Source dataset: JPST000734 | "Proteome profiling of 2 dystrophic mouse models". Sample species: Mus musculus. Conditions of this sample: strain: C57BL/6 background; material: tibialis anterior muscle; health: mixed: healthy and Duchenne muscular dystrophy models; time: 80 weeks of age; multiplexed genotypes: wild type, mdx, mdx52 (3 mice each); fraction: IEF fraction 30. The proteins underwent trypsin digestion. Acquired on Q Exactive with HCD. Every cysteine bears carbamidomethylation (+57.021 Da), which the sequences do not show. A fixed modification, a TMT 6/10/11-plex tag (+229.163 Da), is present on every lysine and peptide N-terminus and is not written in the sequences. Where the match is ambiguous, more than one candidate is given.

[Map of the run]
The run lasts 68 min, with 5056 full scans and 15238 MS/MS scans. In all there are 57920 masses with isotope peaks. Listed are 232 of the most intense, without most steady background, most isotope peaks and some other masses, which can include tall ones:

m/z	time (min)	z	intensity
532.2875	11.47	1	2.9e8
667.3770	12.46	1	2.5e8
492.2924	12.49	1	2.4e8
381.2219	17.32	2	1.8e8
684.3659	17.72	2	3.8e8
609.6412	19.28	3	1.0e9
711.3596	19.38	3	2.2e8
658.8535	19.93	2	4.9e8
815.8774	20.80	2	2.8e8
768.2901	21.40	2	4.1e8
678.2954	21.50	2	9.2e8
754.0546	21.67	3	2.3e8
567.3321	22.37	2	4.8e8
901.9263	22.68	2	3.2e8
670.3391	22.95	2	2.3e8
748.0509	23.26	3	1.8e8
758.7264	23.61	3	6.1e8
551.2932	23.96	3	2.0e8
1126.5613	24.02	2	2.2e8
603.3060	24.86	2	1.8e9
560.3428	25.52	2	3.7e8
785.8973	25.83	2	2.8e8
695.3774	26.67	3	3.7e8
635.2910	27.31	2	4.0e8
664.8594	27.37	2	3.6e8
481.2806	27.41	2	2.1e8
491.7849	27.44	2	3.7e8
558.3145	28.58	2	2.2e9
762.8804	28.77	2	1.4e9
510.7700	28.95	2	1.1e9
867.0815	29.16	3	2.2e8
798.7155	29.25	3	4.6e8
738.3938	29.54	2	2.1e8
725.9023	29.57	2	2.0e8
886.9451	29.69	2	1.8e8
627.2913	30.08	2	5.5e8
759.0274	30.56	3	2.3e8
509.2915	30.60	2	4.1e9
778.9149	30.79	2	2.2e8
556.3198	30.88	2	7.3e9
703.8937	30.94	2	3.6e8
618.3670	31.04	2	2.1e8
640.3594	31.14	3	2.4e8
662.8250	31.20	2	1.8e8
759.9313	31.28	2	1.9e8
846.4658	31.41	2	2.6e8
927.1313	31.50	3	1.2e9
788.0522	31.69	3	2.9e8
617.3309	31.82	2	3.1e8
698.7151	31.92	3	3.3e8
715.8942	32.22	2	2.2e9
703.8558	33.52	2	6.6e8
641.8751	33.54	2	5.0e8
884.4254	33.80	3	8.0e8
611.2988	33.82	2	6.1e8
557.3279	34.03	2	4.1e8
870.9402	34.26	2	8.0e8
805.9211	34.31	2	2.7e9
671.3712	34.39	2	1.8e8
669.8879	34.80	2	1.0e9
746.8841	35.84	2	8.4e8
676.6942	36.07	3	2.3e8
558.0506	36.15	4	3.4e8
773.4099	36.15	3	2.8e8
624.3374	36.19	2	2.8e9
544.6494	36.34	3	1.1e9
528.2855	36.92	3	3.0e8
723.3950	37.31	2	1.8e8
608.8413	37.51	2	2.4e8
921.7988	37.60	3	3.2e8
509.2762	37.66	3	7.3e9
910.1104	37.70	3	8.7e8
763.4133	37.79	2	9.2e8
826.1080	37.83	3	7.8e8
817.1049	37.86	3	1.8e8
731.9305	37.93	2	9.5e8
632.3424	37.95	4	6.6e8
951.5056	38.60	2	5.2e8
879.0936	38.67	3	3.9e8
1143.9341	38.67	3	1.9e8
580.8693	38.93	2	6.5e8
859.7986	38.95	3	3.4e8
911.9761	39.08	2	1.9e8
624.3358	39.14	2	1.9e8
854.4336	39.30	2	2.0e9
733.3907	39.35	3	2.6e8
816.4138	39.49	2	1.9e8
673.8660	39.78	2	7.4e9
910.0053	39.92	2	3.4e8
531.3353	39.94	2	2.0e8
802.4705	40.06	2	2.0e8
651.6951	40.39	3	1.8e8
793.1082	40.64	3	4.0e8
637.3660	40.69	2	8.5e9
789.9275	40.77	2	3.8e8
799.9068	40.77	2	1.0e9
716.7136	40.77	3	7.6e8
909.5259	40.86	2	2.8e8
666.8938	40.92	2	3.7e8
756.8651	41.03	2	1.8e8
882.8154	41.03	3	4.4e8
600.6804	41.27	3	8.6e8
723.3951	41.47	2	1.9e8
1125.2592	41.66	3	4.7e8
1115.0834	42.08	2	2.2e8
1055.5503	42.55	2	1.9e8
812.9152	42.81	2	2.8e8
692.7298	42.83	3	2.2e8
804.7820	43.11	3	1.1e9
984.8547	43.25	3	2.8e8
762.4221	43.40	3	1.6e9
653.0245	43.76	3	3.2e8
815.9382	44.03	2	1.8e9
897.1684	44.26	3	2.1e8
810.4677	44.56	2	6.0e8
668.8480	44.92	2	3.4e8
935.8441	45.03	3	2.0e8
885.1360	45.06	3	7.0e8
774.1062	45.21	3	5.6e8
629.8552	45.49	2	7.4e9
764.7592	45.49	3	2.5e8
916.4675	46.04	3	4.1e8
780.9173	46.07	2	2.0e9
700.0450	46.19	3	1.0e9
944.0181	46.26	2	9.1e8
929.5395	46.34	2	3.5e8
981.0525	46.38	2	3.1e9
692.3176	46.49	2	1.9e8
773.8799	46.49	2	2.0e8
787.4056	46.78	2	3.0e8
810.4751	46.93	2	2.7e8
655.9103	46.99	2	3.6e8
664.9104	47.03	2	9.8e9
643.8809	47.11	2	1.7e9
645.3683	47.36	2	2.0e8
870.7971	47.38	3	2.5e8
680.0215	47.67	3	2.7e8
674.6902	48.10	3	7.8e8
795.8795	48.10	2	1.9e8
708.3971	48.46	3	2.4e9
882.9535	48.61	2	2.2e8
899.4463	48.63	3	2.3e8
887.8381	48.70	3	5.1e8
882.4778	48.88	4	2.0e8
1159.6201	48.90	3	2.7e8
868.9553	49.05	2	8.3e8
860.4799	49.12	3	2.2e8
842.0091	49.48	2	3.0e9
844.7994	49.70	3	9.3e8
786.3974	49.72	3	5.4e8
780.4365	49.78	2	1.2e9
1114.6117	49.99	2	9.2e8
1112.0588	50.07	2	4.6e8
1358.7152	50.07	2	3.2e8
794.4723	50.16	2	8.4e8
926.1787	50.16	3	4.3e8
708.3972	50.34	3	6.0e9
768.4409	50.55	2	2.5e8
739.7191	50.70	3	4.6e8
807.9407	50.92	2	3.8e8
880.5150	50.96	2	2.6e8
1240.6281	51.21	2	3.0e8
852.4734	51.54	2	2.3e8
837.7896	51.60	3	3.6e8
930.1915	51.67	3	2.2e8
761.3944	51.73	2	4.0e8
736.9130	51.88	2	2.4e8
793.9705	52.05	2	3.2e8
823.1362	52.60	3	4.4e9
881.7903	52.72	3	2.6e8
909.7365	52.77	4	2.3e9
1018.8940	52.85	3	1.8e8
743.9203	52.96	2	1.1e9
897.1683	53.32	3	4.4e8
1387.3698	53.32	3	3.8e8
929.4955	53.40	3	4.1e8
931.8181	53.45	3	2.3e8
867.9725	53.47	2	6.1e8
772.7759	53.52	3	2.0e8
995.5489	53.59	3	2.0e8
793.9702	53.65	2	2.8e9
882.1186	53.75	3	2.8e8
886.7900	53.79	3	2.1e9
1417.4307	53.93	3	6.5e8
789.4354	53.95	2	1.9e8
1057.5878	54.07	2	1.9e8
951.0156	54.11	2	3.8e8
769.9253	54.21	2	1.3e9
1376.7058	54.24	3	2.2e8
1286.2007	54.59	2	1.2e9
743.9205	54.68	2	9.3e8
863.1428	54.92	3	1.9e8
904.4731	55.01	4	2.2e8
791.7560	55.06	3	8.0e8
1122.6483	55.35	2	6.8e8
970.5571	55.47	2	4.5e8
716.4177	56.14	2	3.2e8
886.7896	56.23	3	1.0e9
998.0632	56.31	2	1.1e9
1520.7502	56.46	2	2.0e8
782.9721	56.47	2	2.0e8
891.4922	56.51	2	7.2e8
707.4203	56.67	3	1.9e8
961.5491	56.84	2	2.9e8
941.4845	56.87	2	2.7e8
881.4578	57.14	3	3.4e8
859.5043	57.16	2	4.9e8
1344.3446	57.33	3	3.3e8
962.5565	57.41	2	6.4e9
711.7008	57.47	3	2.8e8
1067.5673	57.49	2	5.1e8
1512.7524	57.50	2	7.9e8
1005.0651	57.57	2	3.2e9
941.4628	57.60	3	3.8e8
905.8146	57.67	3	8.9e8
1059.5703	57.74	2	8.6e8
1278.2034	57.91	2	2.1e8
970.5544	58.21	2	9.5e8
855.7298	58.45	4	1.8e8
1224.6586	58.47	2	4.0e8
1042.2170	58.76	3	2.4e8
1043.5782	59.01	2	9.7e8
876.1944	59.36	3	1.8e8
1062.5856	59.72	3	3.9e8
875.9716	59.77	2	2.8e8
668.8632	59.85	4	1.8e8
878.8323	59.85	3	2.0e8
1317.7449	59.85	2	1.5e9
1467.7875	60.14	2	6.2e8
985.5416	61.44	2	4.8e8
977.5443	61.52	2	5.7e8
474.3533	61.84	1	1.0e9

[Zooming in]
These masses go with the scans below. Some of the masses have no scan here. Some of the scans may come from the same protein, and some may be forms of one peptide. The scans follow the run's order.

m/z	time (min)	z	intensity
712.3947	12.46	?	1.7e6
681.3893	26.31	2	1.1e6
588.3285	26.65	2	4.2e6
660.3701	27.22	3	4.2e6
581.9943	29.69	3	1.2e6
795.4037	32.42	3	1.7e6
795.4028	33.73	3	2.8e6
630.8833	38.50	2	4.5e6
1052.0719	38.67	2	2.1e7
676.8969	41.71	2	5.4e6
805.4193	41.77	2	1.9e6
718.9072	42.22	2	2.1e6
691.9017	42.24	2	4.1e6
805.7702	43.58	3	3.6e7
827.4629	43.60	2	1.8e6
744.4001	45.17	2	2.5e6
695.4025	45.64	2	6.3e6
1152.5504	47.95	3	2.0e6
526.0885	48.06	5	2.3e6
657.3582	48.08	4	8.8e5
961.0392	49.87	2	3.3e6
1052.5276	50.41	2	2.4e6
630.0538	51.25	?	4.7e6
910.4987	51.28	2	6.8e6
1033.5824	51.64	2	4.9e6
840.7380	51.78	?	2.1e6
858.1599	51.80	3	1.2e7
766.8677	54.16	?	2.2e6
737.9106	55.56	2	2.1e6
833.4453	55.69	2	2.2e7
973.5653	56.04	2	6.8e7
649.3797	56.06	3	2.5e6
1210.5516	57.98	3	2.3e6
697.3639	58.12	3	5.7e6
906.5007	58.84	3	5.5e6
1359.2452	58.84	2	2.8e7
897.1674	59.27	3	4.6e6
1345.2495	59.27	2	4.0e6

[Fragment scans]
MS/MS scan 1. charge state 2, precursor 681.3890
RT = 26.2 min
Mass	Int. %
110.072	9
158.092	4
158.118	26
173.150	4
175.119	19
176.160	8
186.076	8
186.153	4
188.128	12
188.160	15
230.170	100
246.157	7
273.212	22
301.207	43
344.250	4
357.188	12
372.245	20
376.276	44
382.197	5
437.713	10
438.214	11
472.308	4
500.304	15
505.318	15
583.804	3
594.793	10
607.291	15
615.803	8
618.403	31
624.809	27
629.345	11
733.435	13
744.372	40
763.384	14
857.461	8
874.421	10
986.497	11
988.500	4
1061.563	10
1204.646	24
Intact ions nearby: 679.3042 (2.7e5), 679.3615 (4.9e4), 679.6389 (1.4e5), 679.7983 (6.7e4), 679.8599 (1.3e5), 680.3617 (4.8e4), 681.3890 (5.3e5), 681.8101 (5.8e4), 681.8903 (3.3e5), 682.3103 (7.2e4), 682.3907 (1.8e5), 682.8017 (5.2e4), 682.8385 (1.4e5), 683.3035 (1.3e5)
Fragment annotation:
376.276	y1
505.318	y2
618.403	y3
733.435	y4
1061.563	y7
301.207	b1
372.245	b2
500.304	b3
629.345	b4
744.372	b5
857.461	b6
986.497	b7
273.212	a1
344.250	a2
472.308	a3
230.170	cleaved tag
Rank 1: AAQEDLEK
Conf.: 99%
Source protein: Radixin (Rdx, P26043)

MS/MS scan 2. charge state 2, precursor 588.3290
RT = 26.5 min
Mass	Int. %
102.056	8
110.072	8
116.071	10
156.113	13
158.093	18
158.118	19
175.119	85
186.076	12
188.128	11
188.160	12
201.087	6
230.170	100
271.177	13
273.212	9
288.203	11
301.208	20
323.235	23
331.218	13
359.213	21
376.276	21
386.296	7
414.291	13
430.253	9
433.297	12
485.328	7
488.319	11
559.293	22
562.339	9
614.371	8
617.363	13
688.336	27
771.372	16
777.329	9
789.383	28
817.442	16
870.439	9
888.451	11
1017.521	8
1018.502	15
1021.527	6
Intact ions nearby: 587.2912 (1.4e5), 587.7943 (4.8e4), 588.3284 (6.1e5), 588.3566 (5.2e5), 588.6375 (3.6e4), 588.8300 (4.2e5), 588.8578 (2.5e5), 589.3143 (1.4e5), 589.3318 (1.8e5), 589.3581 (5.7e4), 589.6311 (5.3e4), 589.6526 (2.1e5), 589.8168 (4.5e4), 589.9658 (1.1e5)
Fragment annotation:
175.119	y1
288.203	y2
488.319	y4
617.363	y5
817.442	y7
359.213	b1
430.253	b2
559.293	b3
688.336	b4
789.383	b5
888.451	b6
158.093	y1-NH3
271.177	y2-NH3
771.372	b5-H2O
870.439	b6-H2O
331.218	a1
201.087	internal AE
102.056	imm(E)
230.170	cleaved tag
Rank 1: EAEETVLR
Conf.: 99%
Source protein: Golgin subfamily A member 4 (Golga4, Q91VW5)

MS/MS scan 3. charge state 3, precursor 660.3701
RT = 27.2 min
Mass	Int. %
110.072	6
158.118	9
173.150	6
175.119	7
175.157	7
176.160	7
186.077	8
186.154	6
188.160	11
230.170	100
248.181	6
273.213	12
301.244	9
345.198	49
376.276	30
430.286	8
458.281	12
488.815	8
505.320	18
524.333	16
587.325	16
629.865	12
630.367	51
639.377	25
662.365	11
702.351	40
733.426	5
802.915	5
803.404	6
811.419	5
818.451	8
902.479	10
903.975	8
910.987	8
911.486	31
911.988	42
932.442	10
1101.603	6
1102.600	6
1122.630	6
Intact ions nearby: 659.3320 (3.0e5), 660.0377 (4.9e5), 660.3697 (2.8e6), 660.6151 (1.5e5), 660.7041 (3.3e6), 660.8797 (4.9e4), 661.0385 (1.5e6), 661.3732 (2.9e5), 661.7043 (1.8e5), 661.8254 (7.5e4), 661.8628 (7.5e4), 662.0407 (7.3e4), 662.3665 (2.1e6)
Fragment annotation:
376.276	y1
505.320	y2
488.815	y4++
524.333	y5++
639.377	y7++
345.198	b1
458.281	b2
587.325	b3
702.351	b4
803.404	b5
932.442	b6
630.367	y7-H2O++
430.286	a2
230.170	cleaved tag
Rank 1: DLEDTEANKEK
Conf.: 99%
Source protein: Structural maintenance of chromosomes protein 3 (Smc3, Q9CW03)

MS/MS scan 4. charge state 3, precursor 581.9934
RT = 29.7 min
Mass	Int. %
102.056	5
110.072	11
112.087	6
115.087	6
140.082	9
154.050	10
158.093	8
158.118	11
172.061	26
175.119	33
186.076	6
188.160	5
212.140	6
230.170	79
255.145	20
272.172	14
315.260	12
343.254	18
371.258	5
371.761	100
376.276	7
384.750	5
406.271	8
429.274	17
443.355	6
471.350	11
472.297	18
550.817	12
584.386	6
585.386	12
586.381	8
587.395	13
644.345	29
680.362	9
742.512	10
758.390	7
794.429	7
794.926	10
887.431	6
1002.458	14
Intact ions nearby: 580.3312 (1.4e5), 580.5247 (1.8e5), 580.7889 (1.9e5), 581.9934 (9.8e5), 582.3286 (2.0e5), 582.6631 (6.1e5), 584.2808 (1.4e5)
Fragment annotation:
175.119	y1
272.172	y2
742.512	y4
371.761	y4++
429.274	y5++
550.817	y7++
343.254	b1
472.297	b2
644.345	b4
758.390	b5
887.431	b6
1002.458	b7
680.362	b8++
158.093	y1-NH3
255.145	y2-NH3
315.260	a1
443.355	internal KL-CO
471.350	internal KL
586.381	internal N[Deamidated]KL
102.056	imm(E)
112.087	imm(R-NH3)
230.170	cleaved tag
Rank 1: IEGDNEN[Deamidated]KLPR
Conf.: 99%
Source protein: RNA-binding protein FXR1 (Fxr1, Q61584)

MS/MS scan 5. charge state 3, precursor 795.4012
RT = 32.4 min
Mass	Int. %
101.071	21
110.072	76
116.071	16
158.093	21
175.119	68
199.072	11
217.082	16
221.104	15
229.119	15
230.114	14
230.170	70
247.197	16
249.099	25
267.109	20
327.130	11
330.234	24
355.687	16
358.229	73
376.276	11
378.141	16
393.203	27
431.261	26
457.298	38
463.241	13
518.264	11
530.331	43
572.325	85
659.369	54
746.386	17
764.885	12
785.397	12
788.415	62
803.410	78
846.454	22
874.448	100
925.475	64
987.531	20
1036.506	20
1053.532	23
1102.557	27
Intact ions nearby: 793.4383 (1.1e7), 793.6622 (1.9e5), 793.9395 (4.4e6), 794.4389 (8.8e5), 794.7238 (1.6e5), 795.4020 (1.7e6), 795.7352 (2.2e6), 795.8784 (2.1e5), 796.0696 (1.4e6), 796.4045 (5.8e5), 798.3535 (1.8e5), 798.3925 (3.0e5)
Fragment annotation:
175.119	y1
431.261	y3
530.331	y4
788.415	y6
925.475	y7
463.241	y7++
1053.532	y8
358.229	b1
457.298	b2
572.325	b3
746.386	b5
803.410	b6
874.448	b7
987.531	b8
1102.557	b9
158.093	y1-NH3
1036.506	y8-NH3
518.264	y8-H2O++
785.397	b6-H2O
330.234	a1
846.454	a7
199.072	internal DT-H2O
217.082	internal DT
229.119	internal ID
230.114	internal TQ
249.099	internal HE-H2O
267.109	internal HE
101.071	imm(Q)
110.072	imm(H)
230.170	cleaved tag
Rank 1: QVDSSGAIDTQQHEEVE[Methyl]LR
Conf.: 85%
Source protein: Ankyrin-1 (Ank1, Q02357)

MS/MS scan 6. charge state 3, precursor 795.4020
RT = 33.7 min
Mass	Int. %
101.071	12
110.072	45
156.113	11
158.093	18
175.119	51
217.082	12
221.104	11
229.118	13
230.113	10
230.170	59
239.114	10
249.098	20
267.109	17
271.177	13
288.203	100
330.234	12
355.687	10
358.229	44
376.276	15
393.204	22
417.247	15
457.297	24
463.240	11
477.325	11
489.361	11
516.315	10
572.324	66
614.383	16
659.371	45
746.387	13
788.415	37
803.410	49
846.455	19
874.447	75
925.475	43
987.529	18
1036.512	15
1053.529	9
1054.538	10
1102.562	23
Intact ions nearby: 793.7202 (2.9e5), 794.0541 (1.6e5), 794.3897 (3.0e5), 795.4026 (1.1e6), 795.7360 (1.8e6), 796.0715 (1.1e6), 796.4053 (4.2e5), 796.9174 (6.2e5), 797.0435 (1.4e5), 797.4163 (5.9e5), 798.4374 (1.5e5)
Same precursor as scan 5. A modification may sit on another residue here, which would move the fragments between the two sites. The peaks in common include scan 5's b7, b8, b9, y1, y6, y7, y7++ and y8.
Fragment annotation:
175.119	y1
288.203	y2
417.247	y3
516.315	y4
659.371	y5
788.415	y6
925.475	y7
463.240	y7++
1053.529	y8
358.229	b1
457.297	b2
572.324	b3
746.387	b5
803.410	b6
874.447	b7
987.529	b8
1102.562	b9
158.093	y1-NH3
271.177	y2-NH3
1036.512	y8-NH3
330.234	a1
846.455	a7
217.082	internal DT
229.118	internal ID
230.113	internal TQ
239.114	internal HE-CO
249.098	internal HE-H2O
267.109	internal HE
101.071	imm(Q)
110.072	imm(H)
230.170	cleaved tag
1054.538	y8 M+1
Rank 1: QVDSSGAIDTQQHEE[Methyl]VELR
Conf.: 85%
Source protein: Ankyrin-1 (Ank1, Q02357)

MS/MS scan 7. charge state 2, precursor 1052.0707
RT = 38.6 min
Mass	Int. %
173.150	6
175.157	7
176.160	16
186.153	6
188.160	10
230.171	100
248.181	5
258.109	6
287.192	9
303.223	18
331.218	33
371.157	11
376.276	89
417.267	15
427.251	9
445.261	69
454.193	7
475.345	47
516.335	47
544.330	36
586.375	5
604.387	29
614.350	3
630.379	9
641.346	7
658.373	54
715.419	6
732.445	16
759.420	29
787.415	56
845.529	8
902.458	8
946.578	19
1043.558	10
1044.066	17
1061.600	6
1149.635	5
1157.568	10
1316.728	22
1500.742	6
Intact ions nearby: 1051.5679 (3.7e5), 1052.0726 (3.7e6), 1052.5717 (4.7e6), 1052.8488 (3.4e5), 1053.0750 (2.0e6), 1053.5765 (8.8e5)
Fragment annotation:
376.276	y1
475.345	y2
604.387	y3
732.445	y4
845.529	y5
946.578	y6
1061.600	y7
1316.728	y10
331.218	b1
445.261	b2
544.330	b3
658.373	b4
787.415	b5
1157.568	b9
586.375	y3-H2O
715.419	y4-NH3
427.251	b2-H2O
641.346	b4-NH3
303.223	a1
417.267	a2
516.335	a3
630.379	a4
759.420	a5
1043.558	parent-NH3++
258.109	internal QE
371.157	internal PASD
230.171	cleaved tag
1044.066	parent-NH3++ M+1
Rank 1: TNVNEPASDTLQEVK
Conf.: 99%
Source protein: Chymase (Cma1, P21844)

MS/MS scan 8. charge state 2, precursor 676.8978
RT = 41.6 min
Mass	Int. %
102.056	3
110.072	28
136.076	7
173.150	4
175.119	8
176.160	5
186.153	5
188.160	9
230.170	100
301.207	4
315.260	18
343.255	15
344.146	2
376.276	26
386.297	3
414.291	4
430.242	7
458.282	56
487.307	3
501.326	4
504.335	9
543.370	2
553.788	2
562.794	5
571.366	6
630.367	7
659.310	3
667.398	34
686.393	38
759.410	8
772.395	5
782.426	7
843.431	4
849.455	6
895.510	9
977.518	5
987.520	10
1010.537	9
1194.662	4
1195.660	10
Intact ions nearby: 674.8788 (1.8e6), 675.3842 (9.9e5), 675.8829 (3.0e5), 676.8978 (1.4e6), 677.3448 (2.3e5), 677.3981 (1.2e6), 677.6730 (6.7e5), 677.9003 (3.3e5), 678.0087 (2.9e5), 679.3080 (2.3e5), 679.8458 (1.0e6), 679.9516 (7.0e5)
Fragment annotation:
376.276	y1
504.335	y2
667.398	y3
782.426	y4
895.510	y5
1010.537	y6
343.255	b1
458.282	b2
571.366	b3
686.393	b4
849.455	b5
977.518	b6
487.307	y2-NH3
315.260	a1
543.370	a3
344.146	internal DID
136.076	imm(Y)
230.170	cleaved tag
Rank 1: IDIDYQK
Conf.: 99%
Source protein: Splicing factor 3B subunit 2 (Sf3b2, Q3UJB0)

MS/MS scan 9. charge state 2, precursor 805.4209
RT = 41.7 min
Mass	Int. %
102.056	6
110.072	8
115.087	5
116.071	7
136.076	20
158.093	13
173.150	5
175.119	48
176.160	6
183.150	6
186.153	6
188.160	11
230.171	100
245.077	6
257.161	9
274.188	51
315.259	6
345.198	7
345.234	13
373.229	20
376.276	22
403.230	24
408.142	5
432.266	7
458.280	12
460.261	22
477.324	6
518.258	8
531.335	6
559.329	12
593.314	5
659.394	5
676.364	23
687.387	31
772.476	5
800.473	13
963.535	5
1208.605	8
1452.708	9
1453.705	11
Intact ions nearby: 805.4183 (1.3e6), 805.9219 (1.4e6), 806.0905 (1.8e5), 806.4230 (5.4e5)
Fragment annotation:
175.119	y1
274.188	y2
403.230	y3
518.258	y4
373.229	b1
460.261	b2
559.329	b3
687.387	b4
800.473	b5
963.535	b6
158.093	y1-NH3
257.161	y2-NH3
345.234	a1
432.266	a2
531.335	a3
659.394	a4
772.476	a5
245.077	internal ED
408.142	internal YED
102.056	imm(E)
136.076	imm(Y)
230.171	cleaved tag
Rank 1: E[Methyl]SVQLYEDEVR
Conf.: 90%
Source protein: Synemin (Synm, Q70IV5)

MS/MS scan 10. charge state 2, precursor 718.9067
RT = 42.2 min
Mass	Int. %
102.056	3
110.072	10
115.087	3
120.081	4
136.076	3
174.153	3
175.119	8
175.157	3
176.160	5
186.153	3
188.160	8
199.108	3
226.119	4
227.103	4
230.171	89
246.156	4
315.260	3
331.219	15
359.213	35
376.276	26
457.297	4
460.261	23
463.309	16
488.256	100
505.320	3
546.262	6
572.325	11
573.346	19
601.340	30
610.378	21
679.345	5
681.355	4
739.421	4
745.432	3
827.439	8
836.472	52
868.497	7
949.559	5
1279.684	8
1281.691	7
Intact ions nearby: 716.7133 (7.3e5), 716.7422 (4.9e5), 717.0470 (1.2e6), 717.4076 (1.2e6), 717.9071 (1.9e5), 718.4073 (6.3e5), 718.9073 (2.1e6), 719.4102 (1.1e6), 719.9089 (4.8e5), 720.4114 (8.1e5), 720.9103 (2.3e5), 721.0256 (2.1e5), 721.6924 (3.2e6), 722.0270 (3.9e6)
Fragment annotation:
376.276	y1
463.309	y2
610.378	y3
739.421	y4
836.472	y5
949.559	y6
359.213	b1
488.256	b2
601.340	b3
827.439	b5
331.219	a1
460.261	a2
573.346	a3
199.108	internal PE-CO
227.103	internal PE
102.056	imm(E)
120.081	imm(F)
230.171	cleaved tag
Rank 1: EEIPEFSK
Conf.: 99%
Source protein: NADPH--cytochrome P450 reductase (Por, P37040)

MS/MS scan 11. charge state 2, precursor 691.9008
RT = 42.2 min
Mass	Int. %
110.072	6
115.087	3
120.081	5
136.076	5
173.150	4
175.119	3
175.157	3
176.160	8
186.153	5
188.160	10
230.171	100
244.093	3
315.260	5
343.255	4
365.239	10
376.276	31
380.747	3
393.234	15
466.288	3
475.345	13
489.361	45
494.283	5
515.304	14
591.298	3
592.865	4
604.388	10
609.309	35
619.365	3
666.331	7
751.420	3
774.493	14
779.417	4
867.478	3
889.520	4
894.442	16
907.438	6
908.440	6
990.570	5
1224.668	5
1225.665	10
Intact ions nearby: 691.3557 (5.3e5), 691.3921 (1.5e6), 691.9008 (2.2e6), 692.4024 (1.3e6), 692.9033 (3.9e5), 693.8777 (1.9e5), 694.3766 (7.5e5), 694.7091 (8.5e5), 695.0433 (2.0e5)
Fragment annotation:
376.276	y1
489.361	y2
604.388	y3
774.493	y5
889.520	y6
990.570	y7
393.234	b1
494.283	b2
609.309	b3
666.331	b4
779.417	b5
894.442	b6
591.298	b3-H2O
365.239	a1
466.288	a2
751.420	a5
136.076	imm(Y)
230.171	cleaved tag
Rank 1: YTDGIDLK
Conf.: 99%
Source protein: Collagen alpha-5(VI) chain (Col6a5, A6H584)

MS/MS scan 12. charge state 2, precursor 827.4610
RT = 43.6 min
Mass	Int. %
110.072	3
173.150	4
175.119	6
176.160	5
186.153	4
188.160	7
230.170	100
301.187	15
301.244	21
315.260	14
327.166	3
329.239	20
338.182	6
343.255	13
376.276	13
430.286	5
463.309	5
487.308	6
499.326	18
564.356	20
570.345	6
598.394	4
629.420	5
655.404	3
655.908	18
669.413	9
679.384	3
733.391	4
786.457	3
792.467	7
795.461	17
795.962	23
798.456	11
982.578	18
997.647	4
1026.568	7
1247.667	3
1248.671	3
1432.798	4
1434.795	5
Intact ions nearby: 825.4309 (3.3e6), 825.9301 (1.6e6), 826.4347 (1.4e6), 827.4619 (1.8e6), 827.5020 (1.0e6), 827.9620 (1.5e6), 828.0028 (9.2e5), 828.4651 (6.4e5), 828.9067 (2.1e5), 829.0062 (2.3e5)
Fragment annotation:
376.276	y1
463.309	y2
564.356	y3
679.384	y4
792.467	y5
343.255	b1
430.286	b2
487.308	b3
1247.667	y10-CH4SO
570.345	b4-CH4SO
798.456	b6-CH4SO
1026.568	b8-CH4SO
315.260	a1
795.461	parent-CH4SO++
230.170	cleaved tag
795.962	parent-CH4SO++ M+1
1248.671	y10-CH4SO M+1
Rank 1: ISGM[Oxidation]IDLDTSK
Conf.: 99%
Source protein: Oxysterol-binding protein-related protein 2 (Osbpl2, Q8BX94)

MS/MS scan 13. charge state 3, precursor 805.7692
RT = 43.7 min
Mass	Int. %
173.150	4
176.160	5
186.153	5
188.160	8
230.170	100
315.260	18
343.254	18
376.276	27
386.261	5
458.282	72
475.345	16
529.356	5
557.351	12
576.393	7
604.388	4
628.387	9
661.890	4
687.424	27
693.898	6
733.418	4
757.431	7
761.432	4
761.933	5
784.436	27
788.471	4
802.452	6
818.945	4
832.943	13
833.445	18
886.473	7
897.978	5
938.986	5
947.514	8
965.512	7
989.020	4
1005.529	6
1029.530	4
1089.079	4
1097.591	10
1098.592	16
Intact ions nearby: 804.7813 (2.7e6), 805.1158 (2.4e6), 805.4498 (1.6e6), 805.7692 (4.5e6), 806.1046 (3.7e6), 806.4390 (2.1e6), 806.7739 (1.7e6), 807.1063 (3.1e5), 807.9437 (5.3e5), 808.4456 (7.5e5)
Fragment annotation:
376.276	y1
475.345	y2
604.388	y3
343.254	b1
458.282	b2
557.351	b3
628.387	b4
757.431	b5
886.473	b6
1029.530	b7
693.898	b8++
832.943	b10++
687.424	y4-CH4SO
733.418	y4-H2O
802.452	y5-CH4SO
965.512	y6-CH4SO
315.260	a1
529.356	a3
784.436	parent-CH4SO+++
230.170	cleaved tag
833.445	b10++ M+1
Rank 1: IDVAEEE[Methyl]KYDM[Oxidation]EVK
Conf.: 80%
Source protein: Troponin I, fast skeletal muscle (Tnni2, P13412), if the peptide is right

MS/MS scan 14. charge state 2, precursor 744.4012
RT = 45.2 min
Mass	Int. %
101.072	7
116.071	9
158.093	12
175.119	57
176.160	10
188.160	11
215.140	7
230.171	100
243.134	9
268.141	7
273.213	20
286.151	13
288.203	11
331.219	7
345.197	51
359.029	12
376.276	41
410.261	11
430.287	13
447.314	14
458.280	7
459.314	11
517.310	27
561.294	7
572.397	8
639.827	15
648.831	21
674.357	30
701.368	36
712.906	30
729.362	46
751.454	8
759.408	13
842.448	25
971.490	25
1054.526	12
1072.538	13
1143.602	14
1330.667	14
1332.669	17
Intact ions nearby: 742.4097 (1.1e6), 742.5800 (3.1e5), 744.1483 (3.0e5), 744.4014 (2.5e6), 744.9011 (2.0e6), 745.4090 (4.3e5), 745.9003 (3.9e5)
Fragment annotation:
175.119	y1
517.310	y4
1143.602	y10
345.197	b1
729.362	b5
842.448	b6
971.490	b7
1072.538	b8
158.093	y1-NH3
286.151	y2-NH3
1054.526	b8-H2O
701.368	a5
101.072	imm(Q)
230.171	cleaved tag
Rank 1: DSD[Dehydrated]SILETLQR
Conf.: 55%
Competing matches: DS[Dehydrated]DSILETLQR (confidence 15%); DSDS[Dehydrated]ILETLQR (confidence 15%)
Source protein: NADH dehydrogenase [ubiquinone] flavoprotein 2, mitochondrial (Ndufv2, Q9D6J6)

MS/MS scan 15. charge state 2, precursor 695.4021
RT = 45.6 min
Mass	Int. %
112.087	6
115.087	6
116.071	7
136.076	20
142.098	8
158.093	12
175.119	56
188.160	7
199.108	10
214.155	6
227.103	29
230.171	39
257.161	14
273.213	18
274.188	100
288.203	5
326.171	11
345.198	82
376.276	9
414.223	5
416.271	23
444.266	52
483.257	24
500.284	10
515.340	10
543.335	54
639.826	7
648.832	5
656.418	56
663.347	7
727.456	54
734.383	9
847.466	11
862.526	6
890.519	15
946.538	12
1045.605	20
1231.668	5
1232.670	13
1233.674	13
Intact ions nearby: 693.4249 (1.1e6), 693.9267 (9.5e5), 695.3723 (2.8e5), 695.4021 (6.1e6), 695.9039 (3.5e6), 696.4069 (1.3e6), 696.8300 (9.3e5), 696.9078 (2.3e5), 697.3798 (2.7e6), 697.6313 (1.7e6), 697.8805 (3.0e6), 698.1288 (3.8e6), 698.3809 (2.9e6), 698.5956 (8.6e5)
Fragment annotation:
175.119	y1
274.188	y2
500.284	y4
663.347	y5
734.383	y6
847.466	y7
946.538	y8
1045.605	y9
345.198	b1
444.266	b2
543.335	b3
656.418	b4
727.456	b5
890.519	b6
158.093	y1-NH3
257.161	y2-NH3
483.257	y4-NH3
416.271	a2
515.340	a3
862.526	a6
199.108	internal PE-CO
227.103	internal PE
326.171	internal PEV
112.087	imm(R-NH3)
136.076	imm(Y)
230.171	cleaved tag
Rank 1: DVVLAYPEVR
Conf.: 99%
Source protein: ATP-dependent RNA helicase A (Dhx9, O70133)

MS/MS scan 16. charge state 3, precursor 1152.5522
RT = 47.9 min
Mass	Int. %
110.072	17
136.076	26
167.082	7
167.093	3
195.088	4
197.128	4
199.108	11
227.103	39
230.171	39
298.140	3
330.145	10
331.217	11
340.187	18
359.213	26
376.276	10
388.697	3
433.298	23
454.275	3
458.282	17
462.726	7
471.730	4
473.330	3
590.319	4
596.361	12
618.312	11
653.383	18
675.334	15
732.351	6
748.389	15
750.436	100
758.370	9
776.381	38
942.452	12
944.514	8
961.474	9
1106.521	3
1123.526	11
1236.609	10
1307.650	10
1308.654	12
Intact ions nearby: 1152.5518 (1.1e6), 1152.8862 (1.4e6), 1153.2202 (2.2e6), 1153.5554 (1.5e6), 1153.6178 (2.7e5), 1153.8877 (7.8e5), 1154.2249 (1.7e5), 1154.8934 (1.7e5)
Fragment annotation:
376.276	y1
433.298	y2
596.361	y3
653.383	y4
750.436	y5
944.514	y7
359.213	b1
458.282	b2
618.312	b3
675.334	b4
776.381	b5
1123.526	b8
1236.609	b9
1307.650	b10
758.370	b5-H2O
942.452	b7-H2O
331.217	a1
590.319	a3
748.389	a5
167.093	internal GH-CO
195.088	internal GH
199.108	internal TP
227.103	internal PE
298.140	internal APE
340.187	internal PEI
110.072	imm(H)
136.076	imm(Y)
230.171	cleaved tag
1308.654	b10 M+1
Rank 1: EVCGTPSYLAPEIIQCSM[Oxidation]DDGHPGYGK
Conf.: 99%
Source protein: Phosphorylase b kinase gamma catalytic chain, skeletal muscle/heart isoform (Phkg1, P07934)

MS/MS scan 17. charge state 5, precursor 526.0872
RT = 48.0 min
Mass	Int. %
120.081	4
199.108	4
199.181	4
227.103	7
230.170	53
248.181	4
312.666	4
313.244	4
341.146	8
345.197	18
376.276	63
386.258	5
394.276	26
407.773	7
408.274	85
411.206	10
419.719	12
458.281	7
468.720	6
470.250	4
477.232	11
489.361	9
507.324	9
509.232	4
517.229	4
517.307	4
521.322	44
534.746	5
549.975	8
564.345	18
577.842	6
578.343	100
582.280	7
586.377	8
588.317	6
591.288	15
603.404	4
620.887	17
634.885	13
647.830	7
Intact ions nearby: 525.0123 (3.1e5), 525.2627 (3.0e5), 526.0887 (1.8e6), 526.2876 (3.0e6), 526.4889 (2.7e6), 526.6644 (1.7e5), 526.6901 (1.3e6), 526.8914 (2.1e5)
Fragment annotation:
376.276	y1
489.361	y2
603.404	y3
509.232	y6++
345.197	b1
458.281	b2
408.274	b3++
521.322	b5++
578.343	b6++
634.885	b7++
586.377	y3-NH3
477.232	y6-CH4SO++
199.108	internal PE-CO
227.103	internal PE
341.146	internal PEN
230.170	cleaved tag
Rank 1: DLKPENILLDDNM[Oxidation]NIK, carrying a calcium ion in place of two protons (+37.947 Da) at an undetermined site
Conf.: 90%
Source protein: Phosphorylase b kinase gamma catalytic chain, skeletal muscle/heart isoform (Phkg1, P07934)

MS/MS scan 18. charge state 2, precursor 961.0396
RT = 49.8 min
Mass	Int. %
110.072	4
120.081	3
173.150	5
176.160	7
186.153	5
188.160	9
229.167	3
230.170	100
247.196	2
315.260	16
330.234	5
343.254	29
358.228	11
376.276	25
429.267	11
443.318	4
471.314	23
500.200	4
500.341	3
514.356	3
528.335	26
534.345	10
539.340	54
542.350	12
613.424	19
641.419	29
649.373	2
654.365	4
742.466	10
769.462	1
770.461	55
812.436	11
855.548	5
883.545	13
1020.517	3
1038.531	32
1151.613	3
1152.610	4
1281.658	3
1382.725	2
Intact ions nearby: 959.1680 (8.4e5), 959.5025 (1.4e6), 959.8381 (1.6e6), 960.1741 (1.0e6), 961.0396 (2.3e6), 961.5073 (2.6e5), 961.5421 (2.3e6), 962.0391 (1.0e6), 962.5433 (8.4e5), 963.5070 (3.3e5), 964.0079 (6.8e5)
Fragment annotation:
376.276	y1
539.340	y2
654.365	y3
812.436	y5
1038.531	y7
1151.613	y8
343.254	b1
471.314	b2
528.335	b3
641.419	b4
770.461	b5
883.545	b6
1382.725	b11
1020.517	y7-H2O
315.260	a1
443.318	a2
500.341	a3
613.424	a4
742.466	a5
855.548	a6
500.200	internal PEGTD
230.170	cleaved tag
1152.610	y8 M+1
Rank 1: LQGIEIPEGTDYK
Conf.: 99%
Source protein: Iron-sulfur cluster co-chaperone protein HscB (Hscb, Q8K3A0)

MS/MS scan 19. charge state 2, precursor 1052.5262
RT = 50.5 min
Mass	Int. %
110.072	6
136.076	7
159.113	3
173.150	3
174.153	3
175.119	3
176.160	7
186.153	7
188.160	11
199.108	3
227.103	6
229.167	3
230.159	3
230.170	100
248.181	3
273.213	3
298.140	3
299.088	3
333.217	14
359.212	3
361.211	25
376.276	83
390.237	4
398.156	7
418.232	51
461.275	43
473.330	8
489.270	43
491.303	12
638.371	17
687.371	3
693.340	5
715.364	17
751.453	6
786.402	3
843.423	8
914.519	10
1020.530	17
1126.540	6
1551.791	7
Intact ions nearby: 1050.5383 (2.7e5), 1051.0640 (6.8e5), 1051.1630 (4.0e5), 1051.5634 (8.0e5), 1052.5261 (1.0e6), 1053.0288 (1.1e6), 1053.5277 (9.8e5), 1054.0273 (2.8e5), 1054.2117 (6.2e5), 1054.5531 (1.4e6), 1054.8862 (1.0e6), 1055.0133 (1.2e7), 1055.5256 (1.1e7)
Fragment annotation:
376.276	y1
491.303	y2
638.371	y3
751.453	y4
914.519	y5
361.211	b1
418.232	b2
489.270	b3
715.364	b5
786.402	b6
843.423	b7
1551.791	y12-CH4SO
1126.540	b10-CH4SO
333.217	a1
390.237	a2
461.275	a3
687.371	a5
1020.530	parent-CH4SO++
199.108	internal PE-CO
227.103	internal PE
298.140	internal APE
136.076	imm(Y)
230.170	cleaved tag
Rank 1: MGAPEAGM[Oxidation]AEYLFDK
Conf.: 99%
Source protein: Ferritin heavy chain (Fth1, P09528)

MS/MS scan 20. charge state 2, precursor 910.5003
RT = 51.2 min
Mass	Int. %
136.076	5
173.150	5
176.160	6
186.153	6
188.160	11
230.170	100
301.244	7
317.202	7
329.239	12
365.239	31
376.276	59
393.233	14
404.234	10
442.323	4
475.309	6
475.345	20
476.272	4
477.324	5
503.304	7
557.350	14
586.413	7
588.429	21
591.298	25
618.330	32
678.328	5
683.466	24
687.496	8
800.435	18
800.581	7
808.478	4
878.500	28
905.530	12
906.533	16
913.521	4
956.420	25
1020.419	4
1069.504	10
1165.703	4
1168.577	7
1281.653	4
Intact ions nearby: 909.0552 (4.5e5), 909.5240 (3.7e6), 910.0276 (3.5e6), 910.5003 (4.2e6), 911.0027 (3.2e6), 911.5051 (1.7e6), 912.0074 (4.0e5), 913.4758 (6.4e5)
Fragment annotation:
376.276	y1
475.345	y2
588.429	y3
687.496	y4
800.581	y5
1165.703	y8
393.233	b1
1020.419	b6
476.272	b2-CH4SO
591.298	b3-CH4SO
678.328	b4-CH4SO
956.420	b6-CH4SO
1069.504	b7-CH4SO
1168.577	b8-CH4SO
1281.653	b9-CH4SO
365.239	a1
878.500	parent-CH4SO++
136.076	imm(Y)
230.170	cleaved tag
Rank 1: YM[Oxidation]DSYDIVLVK
Conf.: 99%
Source protein: Cytosolic 5'-nucleotidase 3A (Nt5c3a, Q9D020)
Another precursor seems to contribute: VLDQDIPPSFTK (2+), giving b2 442.323, y2 477.324, b3 557.350, b5 800.435, y5 808.478, y6 905.530, b6 913.521

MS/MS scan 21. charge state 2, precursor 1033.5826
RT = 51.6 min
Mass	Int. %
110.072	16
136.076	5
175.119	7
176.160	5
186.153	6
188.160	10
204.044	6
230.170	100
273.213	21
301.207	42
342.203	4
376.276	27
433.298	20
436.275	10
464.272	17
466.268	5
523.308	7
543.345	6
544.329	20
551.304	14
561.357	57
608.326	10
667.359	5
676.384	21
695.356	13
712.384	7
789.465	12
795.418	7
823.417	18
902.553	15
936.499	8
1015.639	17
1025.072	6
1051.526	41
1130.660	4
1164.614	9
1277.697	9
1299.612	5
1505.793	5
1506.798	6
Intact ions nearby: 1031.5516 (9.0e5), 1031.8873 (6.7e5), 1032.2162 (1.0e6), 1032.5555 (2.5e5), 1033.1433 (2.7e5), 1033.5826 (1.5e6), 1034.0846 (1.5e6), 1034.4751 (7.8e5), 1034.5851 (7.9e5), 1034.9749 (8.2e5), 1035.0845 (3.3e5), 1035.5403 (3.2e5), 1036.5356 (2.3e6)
Fragment annotation:
376.276	y1
433.298	y2
561.357	y3
676.384	y4
789.465	y5
902.553	y6
1015.639	y7
1130.660	y8
301.207	b1
464.272	b2
551.304	b3
608.326	b4
695.356	b5
823.417	b6
936.499	b7
1051.526	b8
1164.614	b9
1277.697	b10
543.345	y3-H2O
544.329	y3-NH3
273.213	a1
436.275	a2
523.308	a3
667.359	a5
795.418	a6
1025.072	parent-NH3++
342.203	internal IDI
136.076	imm(Y)
230.170	cleaved tag
Rank 1: AYSGSQIDILIDQGK
Conf.: 99%
Source protein: S-formylglutathione hydrolase (Esd, Q9R0P3)

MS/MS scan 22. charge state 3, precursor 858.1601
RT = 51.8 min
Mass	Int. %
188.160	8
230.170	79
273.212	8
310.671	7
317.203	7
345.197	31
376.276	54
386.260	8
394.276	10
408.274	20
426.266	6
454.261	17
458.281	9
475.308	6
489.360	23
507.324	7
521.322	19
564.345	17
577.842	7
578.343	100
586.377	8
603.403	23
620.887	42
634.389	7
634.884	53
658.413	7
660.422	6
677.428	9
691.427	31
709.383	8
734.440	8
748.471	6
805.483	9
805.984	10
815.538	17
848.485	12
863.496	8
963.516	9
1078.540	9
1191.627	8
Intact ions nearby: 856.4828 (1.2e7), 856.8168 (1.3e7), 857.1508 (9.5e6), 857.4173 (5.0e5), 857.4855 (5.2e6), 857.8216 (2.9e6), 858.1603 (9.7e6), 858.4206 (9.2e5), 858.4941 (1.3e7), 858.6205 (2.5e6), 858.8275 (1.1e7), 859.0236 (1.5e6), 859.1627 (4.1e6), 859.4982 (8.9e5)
Relative to scan 17, the neutral mass is about 53.94 Da lighter. Recurring here: that scan's b2, b3++, b5++, b6++, b7++, y1, y2 and y3.
Fragment annotation:
376.276	y1
489.360	y2
603.403	y3
734.440	y4
848.485	y5
963.516	y6
1078.540	y7
1191.627	y8
345.197	b1
458.281	b2
815.538	b3
408.274	b3++
521.322	b5++
578.343	b6++
634.884	b7++
691.427	b8++
805.483	b10++
586.377	y3-NH3
317.203	a1
230.170	cleaved tag
805.984	b10++ M+1
Rank 1: DLKPENILLDDNMNIK
Conf.: 99%
Source protein: Phosphorylase b kinase gamma catalytic chain, skeletal muscle/heart isoform (Phkg1, P07934)

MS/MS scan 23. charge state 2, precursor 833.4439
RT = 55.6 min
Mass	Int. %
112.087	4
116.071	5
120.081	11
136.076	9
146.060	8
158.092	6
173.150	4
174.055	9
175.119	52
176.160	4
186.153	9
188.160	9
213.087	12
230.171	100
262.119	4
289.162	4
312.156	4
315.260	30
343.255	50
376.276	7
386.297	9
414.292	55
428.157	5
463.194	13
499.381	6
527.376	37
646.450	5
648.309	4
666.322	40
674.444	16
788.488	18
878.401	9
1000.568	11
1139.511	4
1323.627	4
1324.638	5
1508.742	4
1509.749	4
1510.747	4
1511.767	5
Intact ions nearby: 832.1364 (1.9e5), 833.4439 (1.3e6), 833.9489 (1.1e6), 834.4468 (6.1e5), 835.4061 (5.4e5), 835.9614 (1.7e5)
Fragment annotation:
175.119	y1
666.322	y5
878.401	y7
1139.511	y9
1323.627	y11
343.255	b1
414.292	b2
527.376	b3
674.444	b4
788.488	b5
1000.568	b7
158.092	y1-NH3
463.194	y3-NH3
648.309	y5-H2O
315.260	a1
386.297	a2
499.381	a3
646.450	a4
213.087	internal PD
262.119	internal FN
312.156	internal PDV
112.087	imm(R-NH3)
120.081	imm(F)
230.171	cleaved tag
1324.638	y11 M+1
Rank 1: LALFNPDVSW[Trp->Kynurenin]DR
Conf.: 85%
Source protein: Cytochrome c oxidase subunit NDUFA4 (Ndufa4, Q62425)

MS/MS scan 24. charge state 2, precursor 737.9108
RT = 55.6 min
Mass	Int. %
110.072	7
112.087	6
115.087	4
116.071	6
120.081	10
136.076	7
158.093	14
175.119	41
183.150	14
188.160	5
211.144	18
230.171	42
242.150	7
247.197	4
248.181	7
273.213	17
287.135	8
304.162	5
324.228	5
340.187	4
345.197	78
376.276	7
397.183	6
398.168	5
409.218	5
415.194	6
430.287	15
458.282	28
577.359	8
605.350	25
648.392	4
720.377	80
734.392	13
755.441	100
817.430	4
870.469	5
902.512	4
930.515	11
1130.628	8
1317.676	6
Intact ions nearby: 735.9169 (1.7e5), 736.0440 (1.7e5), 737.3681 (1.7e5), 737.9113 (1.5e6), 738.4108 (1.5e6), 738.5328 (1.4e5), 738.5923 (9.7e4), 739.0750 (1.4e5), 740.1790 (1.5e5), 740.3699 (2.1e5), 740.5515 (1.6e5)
Fragment annotation: none
Rank 1: unknown

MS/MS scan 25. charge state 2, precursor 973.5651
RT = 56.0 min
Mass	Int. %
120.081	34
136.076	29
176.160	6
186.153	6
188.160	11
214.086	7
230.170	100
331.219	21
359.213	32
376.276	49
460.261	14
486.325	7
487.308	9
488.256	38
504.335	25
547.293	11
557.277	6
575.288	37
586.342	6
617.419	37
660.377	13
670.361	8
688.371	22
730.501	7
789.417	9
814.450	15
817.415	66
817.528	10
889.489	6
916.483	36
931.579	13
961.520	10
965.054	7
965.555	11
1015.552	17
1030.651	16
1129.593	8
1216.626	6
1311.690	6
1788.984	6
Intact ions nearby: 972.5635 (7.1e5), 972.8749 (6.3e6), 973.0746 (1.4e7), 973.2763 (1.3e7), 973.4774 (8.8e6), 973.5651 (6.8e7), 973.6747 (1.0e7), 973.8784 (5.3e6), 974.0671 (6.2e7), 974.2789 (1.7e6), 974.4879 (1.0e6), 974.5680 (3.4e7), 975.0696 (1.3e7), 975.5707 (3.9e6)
Fragment annotation:
376.276	y1
504.335	y2
617.419	y3
730.501	y4
817.528	y5
931.579	y6
1030.651	y7
359.213	b1
488.256	b2
575.288	b3
688.371	b4
817.415	b5
916.483	b6
1015.552	b7
1129.593	b8
1216.626	b9
486.325	y2-H2O
487.308	y2-NH3
557.277	b3-H2O
670.361	b4-H2O
1311.690	b10-H2O
331.219	a1
460.261	a2
547.293	a3
660.377	a4
789.417	a5
965.054	parent-NH3++
230.170	cleaved tag
965.555	parent-NH3++ M+1
Rank 1: EESLEVVNSILQK
Conf.: 99%
Source protein: Cytosolic 5'-nucleotidase 3A (Nt5c3a, Q9D020)

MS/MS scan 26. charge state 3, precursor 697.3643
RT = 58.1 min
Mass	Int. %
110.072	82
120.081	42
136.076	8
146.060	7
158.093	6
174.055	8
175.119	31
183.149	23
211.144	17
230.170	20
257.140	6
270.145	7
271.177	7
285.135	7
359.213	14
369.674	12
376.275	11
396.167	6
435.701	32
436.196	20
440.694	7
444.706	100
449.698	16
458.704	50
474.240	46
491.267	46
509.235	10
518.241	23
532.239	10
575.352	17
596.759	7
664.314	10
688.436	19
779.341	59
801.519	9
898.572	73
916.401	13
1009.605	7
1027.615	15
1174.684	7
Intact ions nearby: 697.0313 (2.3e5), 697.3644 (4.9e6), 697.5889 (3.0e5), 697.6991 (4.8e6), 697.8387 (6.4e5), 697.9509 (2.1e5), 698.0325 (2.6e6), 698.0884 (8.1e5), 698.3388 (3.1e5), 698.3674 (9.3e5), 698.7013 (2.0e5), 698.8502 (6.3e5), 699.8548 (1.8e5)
Fragment annotation:
175.119	y1
575.352	y5
688.436	y6
801.519	y7
898.572	y8
1027.615	y9
1174.684	y10
359.213	b1
474.240	b2
664.314	b3
779.341	b4
916.401	b5
458.704	b5++
532.239	b6++
596.759	b7++
158.093	y1-NH3
271.177	y2-NH3
1009.605	y9-H2O
449.698	b5-H2O++
183.149	internal PL-CO
211.144	internal PL
257.140	internal HF-CO
285.135	internal HF
110.072	imm(H)
120.081	imm(F)
230.170	cleaved tag
Rank 1: EDW[Trp->Kynurenin]DHFEPLLSSLLR
Conf.: 90%
Source protein: Pyruvate dehydrogenase phosphatase regulatory subunit, mitochondrial (Pdpr, Q7TSQ8)

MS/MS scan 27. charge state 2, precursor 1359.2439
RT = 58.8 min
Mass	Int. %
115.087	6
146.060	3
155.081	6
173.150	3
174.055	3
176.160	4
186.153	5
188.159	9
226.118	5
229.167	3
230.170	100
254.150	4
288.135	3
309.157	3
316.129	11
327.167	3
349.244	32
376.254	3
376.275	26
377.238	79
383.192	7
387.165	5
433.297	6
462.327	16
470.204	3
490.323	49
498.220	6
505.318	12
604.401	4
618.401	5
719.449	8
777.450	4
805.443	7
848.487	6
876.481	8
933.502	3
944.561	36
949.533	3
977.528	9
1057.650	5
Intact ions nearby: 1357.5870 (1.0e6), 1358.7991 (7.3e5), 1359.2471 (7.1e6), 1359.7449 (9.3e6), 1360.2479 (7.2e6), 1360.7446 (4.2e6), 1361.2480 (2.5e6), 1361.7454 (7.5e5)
Fragment annotation:
376.275	y1
505.318	y2
618.401	y3
719.449	y4
944.561	y6
1057.650	y7
377.238	b1
490.323	b2
805.443	b4
876.481	b5
977.528	b6
349.244	a1
462.327	a2
777.450	a4
848.487	a5
949.533	a6
155.081	internal PG
226.118	internal PQ
254.150	internal PGV
288.135	internal PW[Dioxidation]-CO
309.157	internal PQT-H2O
316.129	internal PW[Dioxidation]
327.167	internal PQT
383.192	internal PGVE
387.165	internal PW[Dioxidation]A
498.220	internal PGVED
230.170	cleaved tag
Rank 1: FLPW[Dioxidation]ATPGVEDSVLPQTLEK
Conf.: 85%
Source protein: Striated muscle-specific serine/threonine-protein kinase (Speg, Q62407)

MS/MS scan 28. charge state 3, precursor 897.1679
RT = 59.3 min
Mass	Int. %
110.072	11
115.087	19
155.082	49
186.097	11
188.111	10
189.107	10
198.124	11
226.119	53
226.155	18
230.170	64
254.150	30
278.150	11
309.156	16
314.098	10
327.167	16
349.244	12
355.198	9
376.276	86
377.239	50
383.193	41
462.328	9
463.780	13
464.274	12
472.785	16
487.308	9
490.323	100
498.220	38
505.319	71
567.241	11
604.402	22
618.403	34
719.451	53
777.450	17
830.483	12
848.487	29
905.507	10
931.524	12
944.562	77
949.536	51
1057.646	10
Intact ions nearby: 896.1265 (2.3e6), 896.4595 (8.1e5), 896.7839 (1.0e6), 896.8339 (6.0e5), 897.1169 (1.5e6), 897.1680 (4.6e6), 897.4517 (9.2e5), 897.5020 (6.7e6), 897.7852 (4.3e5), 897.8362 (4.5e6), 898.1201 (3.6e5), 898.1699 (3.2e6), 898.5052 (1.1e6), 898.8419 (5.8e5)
Relative to scan 27, the neutral mass is about 27.99 Da lighter. Recurring here: that scan's b1, b2, y1, y2, y3, y4, y6 and y7. Shifted by that mass: scan 27's b4 to 777.450, b5 to 848.487, b6 to 949.536.
Fragment annotation:
376.276	y1
505.319	y2
618.403	y3
719.451	y4
944.562	y6
472.785	y6++
1057.646	y7
377.239	b1
490.323	b2
777.450	b4
848.487	b5
949.536	b6
487.308	y2-H2O
463.780	y6-H2O++
464.274	y6-NH3++
830.483	b5-H2O
931.524	b6-H2O
349.244	a1
462.328	a2
155.082	internal PG
198.124	internal PQ-CO
226.119	internal PQ
254.150	internal PGV
309.156	internal PQT-H2O
327.167	internal PQT
355.198	internal TPGV
383.193	internal PGVE
498.220	internal PGVED
230.170	cleaved tag
Rank 1: FLPW[Trp->Kynurenin]ATPGVEDSVLPQTLEK
Conf.: 90%
Source protein: Striated muscle-specific serine/threonine-protein kinase (Speg, Q62407)

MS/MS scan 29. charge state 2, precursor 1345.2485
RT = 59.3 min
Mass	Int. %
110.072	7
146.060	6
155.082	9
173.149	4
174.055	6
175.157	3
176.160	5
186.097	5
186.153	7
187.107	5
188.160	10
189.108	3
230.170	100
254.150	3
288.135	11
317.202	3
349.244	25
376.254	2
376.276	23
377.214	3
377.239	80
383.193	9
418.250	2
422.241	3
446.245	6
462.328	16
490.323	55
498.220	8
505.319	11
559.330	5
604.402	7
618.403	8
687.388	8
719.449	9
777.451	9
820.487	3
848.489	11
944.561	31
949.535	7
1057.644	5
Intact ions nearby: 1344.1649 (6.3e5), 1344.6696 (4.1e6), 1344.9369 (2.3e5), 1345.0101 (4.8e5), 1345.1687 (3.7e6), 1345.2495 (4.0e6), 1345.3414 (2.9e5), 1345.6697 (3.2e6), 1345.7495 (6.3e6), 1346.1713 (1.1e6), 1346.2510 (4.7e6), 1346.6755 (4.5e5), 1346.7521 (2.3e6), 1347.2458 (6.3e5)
Same neutral mass as scan 28, in a different charge state and at about the same time. Recurring here: that scan's b5, b6, y1, y2, y3, y4, y6 and y7.
Fragment annotation:
376.276	y1
505.319	y2
618.403	y3
719.449	y4
944.561	y6
1057.644	y7
377.239	b1
490.323	b2
777.451	b4
848.489	b5
949.535	b6
349.244	a1
462.328	a2
820.487	a5
155.082	internal PG
187.107	internal SV
254.150	internal PGV
288.135	internal PW[Trp->Kynurenin]
383.193	internal PGVE
498.220	internal PGVED
230.170	cleaved tag
Rank 1: FLPW[Trp->Kynurenin]ATPGVEDSVLPQTLEK
Conf.: 90%
Source protein: Striated muscle-specific serine/threonine-protein kinase (Speg, Q62407)

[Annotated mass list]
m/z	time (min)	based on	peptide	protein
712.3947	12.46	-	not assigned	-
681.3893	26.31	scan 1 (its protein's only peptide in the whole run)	AAQEDLEK	Rdx (rests on one peptide)
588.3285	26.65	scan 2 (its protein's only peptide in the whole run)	EAEETVLR	Golga4 (rests on one peptide)
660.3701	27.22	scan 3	DLEDTEANKEK	Smc3
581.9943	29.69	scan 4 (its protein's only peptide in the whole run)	IEGDNEN[Deamidated]KLPR	Fxr1 (rests on one peptide)
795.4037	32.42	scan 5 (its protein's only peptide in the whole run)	QVDSSGAIDTQQHEEVE[Methyl]LR	Ank1 (rests on one peptide)
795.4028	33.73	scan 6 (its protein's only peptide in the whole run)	QVDSSGAIDTQQHEE[Methyl]VELR	Ank1 (rests on one peptide)
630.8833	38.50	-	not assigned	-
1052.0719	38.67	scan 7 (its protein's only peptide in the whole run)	TNVNEPASDTLQEVK	Cma1 (rests on one peptide)
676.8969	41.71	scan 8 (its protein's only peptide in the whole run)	IDIDYQK	Sf3b2 (rests on one peptide)
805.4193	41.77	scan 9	E[Methyl]SVQLYEDEVR	Synm
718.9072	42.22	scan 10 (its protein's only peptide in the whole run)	EEIPEFSK	Por (rests on one peptide)
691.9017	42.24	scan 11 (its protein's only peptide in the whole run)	YTDGIDLK	Col6a5 (rests on one peptide)
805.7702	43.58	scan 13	IDVAEEE[Methyl]KYDM[Oxidation]EVK (uncertain)	Tnni2, if the peptide is right
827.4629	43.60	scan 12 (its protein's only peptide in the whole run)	ISGM[Oxidation]IDLDTSK	Osbpl2 (rests on one peptide)
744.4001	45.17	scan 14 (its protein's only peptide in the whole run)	DSD[Dehydrated]SILETLQR (site uncertain)	Ndufv2 (rests on one peptide)
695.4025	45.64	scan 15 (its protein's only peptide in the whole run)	DVVLAYPEVR	Dhx9 (rests on one peptide)
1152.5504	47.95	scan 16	EVCGTPSYLAPEIIQCSM[Oxidation]DDGHPGYGK	Phkg1
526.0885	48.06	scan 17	DLKPENILLDDNM[Oxidation]NIK, carrying a calcium ion in place of two protons (+37.947 Da) at an undetermined site	Phkg1
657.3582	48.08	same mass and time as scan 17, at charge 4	DLKPENILLDDNM[Oxidation]NIK with a calcium ion in place of two protons (+37.947 Da); the site is not settled	Phkg1
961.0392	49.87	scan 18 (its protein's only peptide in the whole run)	LQGIEIPEGTDYK	Hscb (rests on one peptide)
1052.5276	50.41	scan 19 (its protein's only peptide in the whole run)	MGAPEAGM[Oxidation]AEYLFDK	Fth1 (rests on one peptide)
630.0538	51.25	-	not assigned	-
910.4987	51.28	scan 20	YM[Oxidation]DSYDIVLVK	Nt5c3a
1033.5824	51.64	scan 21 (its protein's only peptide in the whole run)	AYSGSQIDILIDQGK	Esd (rests on one peptide)
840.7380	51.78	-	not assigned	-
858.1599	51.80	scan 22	DLKPENILLDDNMNIK	Phkg1
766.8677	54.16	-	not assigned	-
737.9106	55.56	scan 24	not assigned	-
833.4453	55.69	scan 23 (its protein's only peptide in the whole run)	LALFNPDVSW[Trp->Kynurenin]DR	Ndufa4 (rests on one peptide)
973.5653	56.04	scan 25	EESLEVVNSILQK	Nt5c3a
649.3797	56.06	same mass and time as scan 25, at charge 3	EESLEVVNSILQK	Nt5c3a
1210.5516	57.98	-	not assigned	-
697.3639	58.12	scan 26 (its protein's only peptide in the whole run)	EDW[Trp->Kynurenin]DHFEPLLSSLLR	Pdpr (rests on one peptide)
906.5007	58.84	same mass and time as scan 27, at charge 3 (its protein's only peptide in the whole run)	FLPW[Dioxidation]ATPGVEDSVLPQTLEK	Speg (rests on one peptide)
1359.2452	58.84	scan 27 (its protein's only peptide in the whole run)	FLPW[Dioxidation]ATPGVEDSVLPQTLEK	Speg (rests on one peptide)
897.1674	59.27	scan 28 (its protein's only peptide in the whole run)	FLPW[Trp->Kynurenin]ATPGVEDSVLPQTLEK	Speg (rests on one peptide)
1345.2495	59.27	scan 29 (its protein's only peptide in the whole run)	FLPW[Trp->Kynurenin]ATPGVEDSVLPQTLEK	Speg (rests on one peptide)

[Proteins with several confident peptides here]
- Scans 16, 17 and 22: 2 peptides of Phosphorylase b kinase gamma catalytic chain, skeletal muscle/heart isoform (Phkg1, P07934). These scans cover residues 150-165 and 183-209 of its 388 residues.
- Scans 20 and 25: 2 peptides of Cytosolic 5'-nucleotidase 3A (Nt5c3a, Q9D020). These scans cover residues 306-329 of its 331 residues.